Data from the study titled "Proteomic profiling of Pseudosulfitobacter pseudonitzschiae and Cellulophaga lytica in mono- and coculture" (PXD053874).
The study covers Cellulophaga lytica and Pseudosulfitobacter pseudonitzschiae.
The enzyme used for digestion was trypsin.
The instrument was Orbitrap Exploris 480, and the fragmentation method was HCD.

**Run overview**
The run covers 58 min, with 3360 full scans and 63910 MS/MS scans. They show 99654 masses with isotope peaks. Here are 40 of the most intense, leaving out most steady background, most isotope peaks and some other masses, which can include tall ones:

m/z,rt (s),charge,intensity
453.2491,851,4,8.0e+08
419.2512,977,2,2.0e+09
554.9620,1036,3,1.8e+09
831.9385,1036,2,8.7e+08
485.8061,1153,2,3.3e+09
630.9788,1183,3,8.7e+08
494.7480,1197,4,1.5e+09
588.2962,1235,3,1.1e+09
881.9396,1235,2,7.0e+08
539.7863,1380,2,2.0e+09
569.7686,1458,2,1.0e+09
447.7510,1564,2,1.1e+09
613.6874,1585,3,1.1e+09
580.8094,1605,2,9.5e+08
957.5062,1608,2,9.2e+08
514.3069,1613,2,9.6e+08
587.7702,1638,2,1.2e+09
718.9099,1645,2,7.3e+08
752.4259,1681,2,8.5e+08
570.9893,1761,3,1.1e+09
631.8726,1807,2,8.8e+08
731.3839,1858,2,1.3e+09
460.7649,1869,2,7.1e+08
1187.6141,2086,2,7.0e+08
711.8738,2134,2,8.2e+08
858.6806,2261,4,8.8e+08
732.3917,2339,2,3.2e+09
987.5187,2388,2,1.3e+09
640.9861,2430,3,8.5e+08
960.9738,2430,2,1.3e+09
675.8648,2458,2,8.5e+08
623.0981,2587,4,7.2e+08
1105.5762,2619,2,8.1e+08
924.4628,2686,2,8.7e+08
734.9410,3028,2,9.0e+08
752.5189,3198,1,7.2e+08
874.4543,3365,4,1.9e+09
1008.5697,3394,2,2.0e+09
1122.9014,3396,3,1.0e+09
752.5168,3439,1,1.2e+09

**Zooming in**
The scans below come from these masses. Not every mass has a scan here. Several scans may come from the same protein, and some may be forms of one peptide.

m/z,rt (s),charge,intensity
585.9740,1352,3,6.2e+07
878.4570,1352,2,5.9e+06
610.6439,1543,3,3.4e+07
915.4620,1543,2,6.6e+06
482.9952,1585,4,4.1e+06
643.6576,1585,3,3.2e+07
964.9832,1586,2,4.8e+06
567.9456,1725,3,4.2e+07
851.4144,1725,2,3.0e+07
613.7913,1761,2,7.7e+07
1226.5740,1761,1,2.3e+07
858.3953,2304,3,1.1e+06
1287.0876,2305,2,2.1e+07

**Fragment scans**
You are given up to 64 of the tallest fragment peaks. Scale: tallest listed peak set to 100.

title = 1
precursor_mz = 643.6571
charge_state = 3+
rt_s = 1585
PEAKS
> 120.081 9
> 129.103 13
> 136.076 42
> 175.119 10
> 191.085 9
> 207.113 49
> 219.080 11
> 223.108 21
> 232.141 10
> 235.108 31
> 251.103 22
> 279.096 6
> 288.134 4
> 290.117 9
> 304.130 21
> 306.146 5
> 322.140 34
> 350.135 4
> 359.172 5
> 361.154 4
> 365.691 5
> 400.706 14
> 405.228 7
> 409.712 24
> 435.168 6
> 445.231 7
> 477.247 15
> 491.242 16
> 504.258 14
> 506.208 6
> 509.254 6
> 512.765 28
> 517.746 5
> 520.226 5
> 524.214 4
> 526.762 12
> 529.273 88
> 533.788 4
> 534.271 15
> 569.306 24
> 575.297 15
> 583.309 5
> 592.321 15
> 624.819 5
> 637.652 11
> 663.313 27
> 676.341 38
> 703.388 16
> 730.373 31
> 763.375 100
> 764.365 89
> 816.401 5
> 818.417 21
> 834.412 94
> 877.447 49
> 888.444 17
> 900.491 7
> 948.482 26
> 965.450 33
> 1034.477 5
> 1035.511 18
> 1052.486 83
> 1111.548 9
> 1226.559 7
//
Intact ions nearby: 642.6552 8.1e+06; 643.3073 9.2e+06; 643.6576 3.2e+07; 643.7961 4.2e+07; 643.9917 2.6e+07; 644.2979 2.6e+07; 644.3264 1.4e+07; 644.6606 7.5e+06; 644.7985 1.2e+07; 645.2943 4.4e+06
Annotated peaks:
ion	m/z
y6+	764.365
y7+	877.447
Imm-Y	136.076
y5+	663.313
y8+	948.482
b7++	409.712
b7+	818.417
b6+	703.388
b8++	491.242
b5+	575.297
y4+	534.271
b4+	504.258
b7-H2O++	400.706
b9++	526.762
p-H2O+++	637.652
y1+	175.119
y9+	1111.548
Imm-F	120.081
y3+	405.228
b11-H2O++	624.819
b10++	583.309
int DYA	350.135
Candidates:
#1 ARFEAKDYALTEEVMR, 99%
Likely co-fragmented peptide: AYSMASFPAEGR, charge 2, m/z 643.80; its peaks: y2+ 232.141, b2+ 235.108, b3+ 322.140, b5+ 524.214, y5+ 529.273, y6+ 676.341, y7+ 763.375, y8+ 834.412, y9+ 965.450, y10+ 1052.486

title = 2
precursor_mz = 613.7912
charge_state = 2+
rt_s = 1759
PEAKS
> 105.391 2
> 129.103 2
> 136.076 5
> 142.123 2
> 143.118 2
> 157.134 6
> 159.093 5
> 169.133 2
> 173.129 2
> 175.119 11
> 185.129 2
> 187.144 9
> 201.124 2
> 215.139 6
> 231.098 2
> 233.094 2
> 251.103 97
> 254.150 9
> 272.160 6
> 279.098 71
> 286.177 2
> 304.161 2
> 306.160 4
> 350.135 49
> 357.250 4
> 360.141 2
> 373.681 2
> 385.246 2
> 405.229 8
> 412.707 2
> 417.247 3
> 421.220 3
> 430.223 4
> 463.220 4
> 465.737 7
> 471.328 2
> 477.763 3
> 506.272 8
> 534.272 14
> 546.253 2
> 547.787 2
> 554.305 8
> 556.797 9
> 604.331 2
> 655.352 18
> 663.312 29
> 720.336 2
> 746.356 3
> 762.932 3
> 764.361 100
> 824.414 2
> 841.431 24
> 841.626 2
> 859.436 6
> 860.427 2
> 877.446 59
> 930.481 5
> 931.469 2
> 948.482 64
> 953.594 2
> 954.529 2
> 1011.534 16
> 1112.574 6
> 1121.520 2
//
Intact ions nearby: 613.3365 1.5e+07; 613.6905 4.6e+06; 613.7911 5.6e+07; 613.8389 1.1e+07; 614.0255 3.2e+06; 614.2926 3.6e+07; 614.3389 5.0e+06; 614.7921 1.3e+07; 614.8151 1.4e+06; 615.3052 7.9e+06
Against scan 1, the neutral mass is about 702.38 Da lighter. Shared peaks include scan 1's y1+, y3+, y4+, y5+, y6+, y7+ and y8+.
Annotated peaks:
ion	m/z
y6+	764.361
a2+	251.103
b2+	279.098
y8+	948.482
y7+	877.446
b3+	350.135
y5+	663.312
y4+	534.272
y1+	175.119
y3+	405.229
y8-H2O++	465.737
int AL-CO	157.134
y7-H2O+	859.436
Imm-Y	136.076
y8-H2O+	930.481
y2+	306.160
y7-H2O++	430.223
b4+	463.220
y6-H2O+	746.356
int AL	185.129
b5-H2O+	546.253
y7-NH3+	860.427
int TE	231.098
y6-H2O++	373.681
int TEE	360.141
int ALT	286.177
Candidates:
#1 DYALTEEVMR, 99%
Likely co-fragmented peptide: LTGLWTHLER, charge 2, m/z 613.34; its peaks: b2+ 215.139, b3+ 272.160, y2+ 304.161, b4+ 385.246, y3+ 417.247, y4+ 554.305, y5+ 655.352, y6+ 841.431, y8+ 1011.534

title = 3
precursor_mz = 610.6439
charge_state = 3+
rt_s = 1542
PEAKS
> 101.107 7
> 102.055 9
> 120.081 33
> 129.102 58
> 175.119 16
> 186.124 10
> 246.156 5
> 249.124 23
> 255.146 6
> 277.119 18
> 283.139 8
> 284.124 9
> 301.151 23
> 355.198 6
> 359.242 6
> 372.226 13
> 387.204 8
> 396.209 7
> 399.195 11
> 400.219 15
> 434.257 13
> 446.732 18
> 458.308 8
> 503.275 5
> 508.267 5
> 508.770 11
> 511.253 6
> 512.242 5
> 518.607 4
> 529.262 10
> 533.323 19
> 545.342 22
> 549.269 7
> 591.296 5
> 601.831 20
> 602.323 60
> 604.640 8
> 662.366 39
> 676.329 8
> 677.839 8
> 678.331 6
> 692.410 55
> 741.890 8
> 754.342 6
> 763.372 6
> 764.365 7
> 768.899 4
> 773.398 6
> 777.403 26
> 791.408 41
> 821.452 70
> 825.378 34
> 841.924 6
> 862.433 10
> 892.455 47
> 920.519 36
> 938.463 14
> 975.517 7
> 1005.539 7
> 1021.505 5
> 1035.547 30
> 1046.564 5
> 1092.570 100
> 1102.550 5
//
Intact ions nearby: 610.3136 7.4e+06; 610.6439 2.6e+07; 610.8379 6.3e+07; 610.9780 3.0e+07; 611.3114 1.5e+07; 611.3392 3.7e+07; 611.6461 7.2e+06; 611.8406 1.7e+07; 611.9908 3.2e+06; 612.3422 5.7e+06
Annotated peaks:
ion	m/z
y1-H2O+	129.102
y7+	892.455
y6+	791.408
y5+	662.366
b7+	825.378
Imm-F	120.081
y13++	777.403
a2+	249.124
y4+	533.323
y7++	446.732
b2+	277.119
b8+	938.463
y3+	434.257
Imm-E	102.055
y12++	741.890
y6-H2O++	387.204
p-H2O+++	604.640
y11++	677.839
Imm-K	101.107
y8+	1005.539
y6++	396.209
b13++	764.365
b6+	754.342
y14++	841.924
b9-H2O++	511.253
y6-H2O+	773.398
b9-H2O+	1021.505
y8++	503.275
y13+++	518.607
y13-NH3++	768.899
Candidates:
#1 FEAKDYALTEEVMRK, 99%
Likely co-fragmented peptide: KGDVEFSVLAR, charge 2, m/z 610.84; its peaks: y1+ 175.119, b2+ 186.124, y2+ 246.156, b3+ 301.151, y3+ 359.242, b4+ 400.219, y4+ 458.308, b5+ 529.262, y5+ 545.342, b6+ 676.329, y6+ 692.410, y7+ 821.452, b8+ 862.433, y8+ 920.519, b9+ 975.517, y9+ 1035.547, y10+ 1092.570

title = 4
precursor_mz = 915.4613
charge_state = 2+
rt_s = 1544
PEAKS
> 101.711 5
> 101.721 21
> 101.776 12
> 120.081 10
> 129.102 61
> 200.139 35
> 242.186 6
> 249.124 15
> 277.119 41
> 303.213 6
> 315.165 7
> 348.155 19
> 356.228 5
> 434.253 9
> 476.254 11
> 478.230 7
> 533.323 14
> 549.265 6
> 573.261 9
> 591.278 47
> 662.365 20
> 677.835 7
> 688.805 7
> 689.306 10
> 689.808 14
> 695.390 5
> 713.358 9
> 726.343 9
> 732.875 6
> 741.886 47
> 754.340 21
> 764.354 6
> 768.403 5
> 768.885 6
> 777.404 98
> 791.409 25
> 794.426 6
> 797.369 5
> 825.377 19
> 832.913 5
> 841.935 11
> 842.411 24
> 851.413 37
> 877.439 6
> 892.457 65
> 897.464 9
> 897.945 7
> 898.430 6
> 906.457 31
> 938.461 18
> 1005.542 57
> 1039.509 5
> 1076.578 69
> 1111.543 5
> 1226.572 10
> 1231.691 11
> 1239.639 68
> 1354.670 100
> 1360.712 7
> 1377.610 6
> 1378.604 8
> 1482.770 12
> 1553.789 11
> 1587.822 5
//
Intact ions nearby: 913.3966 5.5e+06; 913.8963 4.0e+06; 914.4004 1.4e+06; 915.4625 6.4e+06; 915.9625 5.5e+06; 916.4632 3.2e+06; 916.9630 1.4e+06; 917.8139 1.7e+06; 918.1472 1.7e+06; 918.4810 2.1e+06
The same neutral mass as scan 3, in a different charge state and at about the same time. Recurring here: that scan's y4+, y5+, y6+, y7+, y8+, y11++, y12++ and y13++.
Annotated peaks:
ion	m/z
y11+	1354.670
y13++	777.404
y9+	1076.578
y10+	1239.639
y7+	892.457
y1-H2O+	129.102
y8+	1005.542
b5+	591.278
y12++	741.886
b2+	277.119
int AK	200.139
p-H2O++	906.457
y6+	791.409
b14++	842.411
b6+	754.340
y5+	662.365
b3+	348.155
b7+	825.377
b8+	938.461
a2+	249.124
y4+	533.323
y12+	1482.770
y13+	1553.789
b4+	476.254
Imm-F	120.081
b5-H2O+	573.261
y3+	434.253
a6+	726.343
int AKD	315.165
y11++	677.835
int AKDY	478.230
y2+	303.213
b13++	764.354
y13-NH3++	768.885
y12-H2O++	732.875
b9+	1039.509
y13-H2O++	768.403
y14-H2O++	832.913
Candidates:
#1 FEAKDYALTEEVMRK, 99%

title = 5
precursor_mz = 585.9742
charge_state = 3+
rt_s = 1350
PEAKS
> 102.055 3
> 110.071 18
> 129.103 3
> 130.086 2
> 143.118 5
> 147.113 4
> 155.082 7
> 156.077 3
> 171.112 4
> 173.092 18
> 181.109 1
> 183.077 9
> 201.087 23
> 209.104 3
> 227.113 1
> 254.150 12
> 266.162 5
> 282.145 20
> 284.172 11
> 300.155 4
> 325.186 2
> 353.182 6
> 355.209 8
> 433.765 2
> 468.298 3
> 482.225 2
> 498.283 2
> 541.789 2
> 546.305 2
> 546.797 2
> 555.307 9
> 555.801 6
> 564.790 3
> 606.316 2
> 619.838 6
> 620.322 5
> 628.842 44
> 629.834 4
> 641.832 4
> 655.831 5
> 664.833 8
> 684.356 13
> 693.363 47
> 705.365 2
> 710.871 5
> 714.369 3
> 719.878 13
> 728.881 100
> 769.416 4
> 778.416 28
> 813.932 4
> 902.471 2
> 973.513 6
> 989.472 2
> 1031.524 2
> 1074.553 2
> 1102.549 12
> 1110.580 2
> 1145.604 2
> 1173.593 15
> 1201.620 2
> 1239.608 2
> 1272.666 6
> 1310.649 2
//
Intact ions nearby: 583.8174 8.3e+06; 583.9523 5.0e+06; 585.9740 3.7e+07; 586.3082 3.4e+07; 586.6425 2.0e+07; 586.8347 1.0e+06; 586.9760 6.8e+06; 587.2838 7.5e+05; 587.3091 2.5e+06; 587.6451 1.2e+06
Annotated peaks:
ion	m/z
y12++	728.881
y11++	693.363
y10++	628.842
y13++	778.416
b2+	201.087
b3-H2O+	282.145
Imm-H	110.071
a2+	173.092
y11-H2O++	684.356
y12-H2O++	719.878
y2+	284.172
y9++	555.307
b2-H2O+	183.077
y3+	355.209
b4-H2O+	353.182
y10-H2O++	619.838
y2-H2O+	266.162
y10-NH3++	620.322
int AV-CO	143.118
y1+	147.113
int AV	171.112
y14++	813.932
b3+	300.155
y13-H2O++	769.416
y1-H2O+	129.103
a1+	102.055
y4+	468.298
int AH	209.104
y7++	433.765
y8++	498.283
y1-NH3+	130.086
y9-H2O++	546.305
y9-NH3++	546.797
b5-H2O+	482.225
int AH-CO	181.109
Candidates:
#1 EAVAEFNEREIIAHK, 99%

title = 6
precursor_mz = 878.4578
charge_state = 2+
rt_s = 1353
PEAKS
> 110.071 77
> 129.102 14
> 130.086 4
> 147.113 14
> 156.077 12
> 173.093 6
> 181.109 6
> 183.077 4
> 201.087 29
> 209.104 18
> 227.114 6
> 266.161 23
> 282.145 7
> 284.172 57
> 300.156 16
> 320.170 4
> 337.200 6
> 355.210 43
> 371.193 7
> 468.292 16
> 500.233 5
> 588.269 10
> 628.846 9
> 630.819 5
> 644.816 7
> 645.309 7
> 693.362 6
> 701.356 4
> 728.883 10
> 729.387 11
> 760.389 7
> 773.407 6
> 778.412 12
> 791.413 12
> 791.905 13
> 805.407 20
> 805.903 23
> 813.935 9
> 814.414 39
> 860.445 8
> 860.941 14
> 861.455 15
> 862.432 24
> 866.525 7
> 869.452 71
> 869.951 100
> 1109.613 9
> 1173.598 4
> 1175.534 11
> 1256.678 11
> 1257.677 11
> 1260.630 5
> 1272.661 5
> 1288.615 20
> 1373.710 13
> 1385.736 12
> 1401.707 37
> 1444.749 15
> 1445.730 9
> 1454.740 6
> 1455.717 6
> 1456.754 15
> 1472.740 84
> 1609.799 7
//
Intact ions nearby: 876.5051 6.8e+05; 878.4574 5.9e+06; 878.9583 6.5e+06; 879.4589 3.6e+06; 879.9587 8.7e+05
Same neutral mass as scan 5, in a different charge state and at about the same time. Recurring here: that scan's y2+, y3+, y4+, y10++, y11++, y12++, y13++ and y14++.
Annotated peaks:
ion	m/z
p-NH3++	869.951
b13+	1472.740
Imm-H	110.071
p-H2O++	869.452
y2+	284.172
y3+	355.210
b12+	1401.707
b2+	201.087
y2-H2O+	266.161
b14++ 13C	805.903
b14++	805.407
b11+	1288.615
int AH	209.104
b3+	300.156
y4+	468.292
a13+	1444.749
y12+	1456.754
y1+	147.113
y1-H2O+	129.102
a12+	1373.710
y13++	778.412
y11+	1385.736
y10+ 13C	1257.677
b10+	1175.534
y12++ 13C	729.387
y10+	1256.678
y12++	728.883
b10++	588.269
y10++	628.846
y14++	813.935
y9+	1109.613
b11++	644.816
b4+	371.193
b3-H2O+	282.145
b14+	1609.799
y7+	866.525
int AH-CO	181.109
y11++	693.362
y3-H2O+	337.200
b13-NH3+	1455.717
a2+	173.093
b13-H2O+	1454.740
a11+	1260.630
b5+	500.233
y1-NH3+	130.086
b2-H2O+	183.077
b12++	701.356
Candidates:
#1 EAVAEFNEREIIAHK, 99%

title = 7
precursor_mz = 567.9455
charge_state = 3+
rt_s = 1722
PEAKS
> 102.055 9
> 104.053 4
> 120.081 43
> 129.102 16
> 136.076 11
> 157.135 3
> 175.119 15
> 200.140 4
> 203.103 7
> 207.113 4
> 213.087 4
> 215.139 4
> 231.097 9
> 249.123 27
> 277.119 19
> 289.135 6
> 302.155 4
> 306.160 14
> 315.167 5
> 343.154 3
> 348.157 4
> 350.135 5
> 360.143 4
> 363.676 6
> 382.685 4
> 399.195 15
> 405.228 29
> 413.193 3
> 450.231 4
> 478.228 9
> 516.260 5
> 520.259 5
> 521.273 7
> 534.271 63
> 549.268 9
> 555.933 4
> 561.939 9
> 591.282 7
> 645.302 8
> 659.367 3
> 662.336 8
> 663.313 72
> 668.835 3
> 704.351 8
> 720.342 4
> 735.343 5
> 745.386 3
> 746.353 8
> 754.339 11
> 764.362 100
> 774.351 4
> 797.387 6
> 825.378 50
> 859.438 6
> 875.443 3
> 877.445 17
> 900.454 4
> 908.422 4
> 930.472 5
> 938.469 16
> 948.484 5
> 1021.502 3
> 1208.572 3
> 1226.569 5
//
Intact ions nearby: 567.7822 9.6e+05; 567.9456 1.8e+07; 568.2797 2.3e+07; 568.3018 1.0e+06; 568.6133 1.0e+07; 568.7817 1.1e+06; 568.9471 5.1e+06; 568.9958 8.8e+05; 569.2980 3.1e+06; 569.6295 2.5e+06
Compared with scan 4, this peptide measures about 128.09 Da lighter. Shared peaks include scan 4's b2+, b3+, b5+, b6+, b7+ and b8+. Shifted by that mass: scan 4's y2+ to 175.119 (y1+ here), y3+ to 306.160 (y2+ here), y4+ to 405.228 (y3+ here), y5+ to 534.271 (y4+ here), y6+ to 663.313 (y5+ here).
Annotated peaks:
ion	m/z
y6+	764.362
y5+	663.313
y4+	534.271
b7+	825.378
Imm-F	120.081
y3+	405.228
a2+	249.123
b2+	277.119
y7+	877.445
b8+	938.469
y1+	175.119
y2+	306.160
b6+	754.339
Imm-Y	136.076
int TE	231.097
p-H2O+++	561.939
Imm-E	102.055
int AKDY	478.228
y6-H2O+	746.353
y5-H2O+	645.302
y12-H2O++	704.351
b5+	591.282
int TE-CO	203.103
a7+	797.387
y7-H2O+	859.438
y2-NH3+	289.135
y8+	948.484
b9++	520.259
y10+	1226.569
y4-H2O+	516.260
int DYA	350.135
y8-H2O+	930.472
int AKD	315.167
Imm-M	104.053
int AK	200.140
int LT	215.139
int TEE	360.143
y6++	382.685
int TE-H2O	213.087
b3+	348.157
b7++	413.193
b9-H2O+	1021.502
y10-H2O+	1208.572
y11-H2O++	668.835
Candidates:
#1 FEAKDYALTEEVMR, 99%

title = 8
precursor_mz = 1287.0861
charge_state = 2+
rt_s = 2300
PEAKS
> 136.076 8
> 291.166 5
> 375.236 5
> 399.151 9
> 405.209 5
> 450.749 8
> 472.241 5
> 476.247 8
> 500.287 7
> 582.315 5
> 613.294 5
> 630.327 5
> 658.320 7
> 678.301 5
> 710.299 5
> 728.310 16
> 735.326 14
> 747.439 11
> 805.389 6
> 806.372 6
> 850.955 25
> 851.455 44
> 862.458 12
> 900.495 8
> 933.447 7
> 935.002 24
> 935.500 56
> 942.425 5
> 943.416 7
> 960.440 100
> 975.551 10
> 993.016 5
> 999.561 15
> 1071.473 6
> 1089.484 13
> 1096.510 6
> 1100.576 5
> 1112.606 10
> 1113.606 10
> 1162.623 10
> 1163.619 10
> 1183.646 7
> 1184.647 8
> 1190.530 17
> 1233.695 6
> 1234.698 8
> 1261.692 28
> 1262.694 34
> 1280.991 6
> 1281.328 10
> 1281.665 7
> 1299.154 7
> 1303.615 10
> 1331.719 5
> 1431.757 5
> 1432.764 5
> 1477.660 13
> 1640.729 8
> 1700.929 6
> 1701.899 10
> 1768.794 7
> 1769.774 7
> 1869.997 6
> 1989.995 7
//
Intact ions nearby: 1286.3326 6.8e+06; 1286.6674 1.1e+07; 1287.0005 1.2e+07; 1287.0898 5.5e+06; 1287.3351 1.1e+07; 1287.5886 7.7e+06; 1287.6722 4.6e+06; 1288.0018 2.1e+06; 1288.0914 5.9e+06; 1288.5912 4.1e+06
Annotated peaks:
ion	m/z
y11+	960.440
y13+	1190.530
y8+	735.326
y15+	1477.660
y12+	1089.484
y14+	1303.615
y16+	1640.729
Imm-Y	136.076
y5+	476.247
y18+	1768.794
b6+	658.320
b9+	933.447
y11-NH3+	943.416
b7+	805.389
y9+	806.372
y12-H2O+	1071.473
b10+	1096.510
y11-H2O+	942.425
a6+	630.327
y4+	405.209
b5+	472.241
y7+	678.301
y3+	291.166
Candidates:
#1 LATGEWFGAYC[+71.0371]LTEPGAGSDANSGK, 90%
Likely co-fragmented peptide: RGSITSVQAVYVPADDLTDPAPATTFAHLDATTVLSR, charge 3, m/z 1286.33; its peaks: y3+ 375.236, y7+ 747.439, y8+ 862.458, b9+ 900.495, y9+ 975.551, b10+ 999.561, y10+ 1112.606, b11+ 1162.623, y11+ 1183.646, b12+ 1261.692, y13+ 1431.757

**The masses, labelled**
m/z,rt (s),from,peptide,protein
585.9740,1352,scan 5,EAVAEFNEREIIAHK,Butyryl-CoA dehydrogenase (F0RIL6)
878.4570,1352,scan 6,EAVAEFNEREIIAHK,Butyryl-CoA dehydrogenase (F0RIL6)
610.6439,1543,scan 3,FEAKDYALTEEVMRK,Butyryl-CoA dehydrogenase (F0RIL6)
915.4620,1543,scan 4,FEAKDYALTEEVMRK,Butyryl-CoA dehydrogenase (F0RIL6)
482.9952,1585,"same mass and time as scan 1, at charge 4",ARFEAKDYALTEEVMR,Butyryl-CoA dehydrogenase (F0RIL6)
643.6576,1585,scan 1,ARFEAKDYALTEEVMR,Butyryl-CoA dehydrogenase (F0RIL6)
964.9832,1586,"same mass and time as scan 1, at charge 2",ARFEAKDYALTEEVMR,Butyryl-CoA dehydrogenase (F0RIL6)
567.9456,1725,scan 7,FEAKDYALTEEVMR,Butyryl-CoA dehydrogenase (F0RIL6)
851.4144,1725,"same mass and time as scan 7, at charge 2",FEAKDYALTEEVMR,Butyryl-CoA dehydrogenase (F0RIL6)
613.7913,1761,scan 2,DYALTEEVMR,Butyryl-CoA dehydrogenase (F0RIL6)
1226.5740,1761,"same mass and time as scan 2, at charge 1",DYALTEEVMR,Butyryl-CoA dehydrogenase (F0RIL6)
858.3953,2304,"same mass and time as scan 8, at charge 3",LATGEWFGAYC[+71.0371]LTEPGAGSDANSGK,Butyryl-CoA dehydrogenase (F0RIL6)
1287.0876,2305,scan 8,LATGEWFGAYC[+71.0371]LTEPGAGSDANSGK,Butyryl-CoA dehydrogenase (F0RIL6)

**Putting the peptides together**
- Scans 1, 2, 3, 4, 5, 6, 7 and 8: 6 peptides of Butyryl-CoA dehydrogenase (Celly_2543, F0RIL6). These scans cover residues 39-70 and 140-164 of its 602 residues.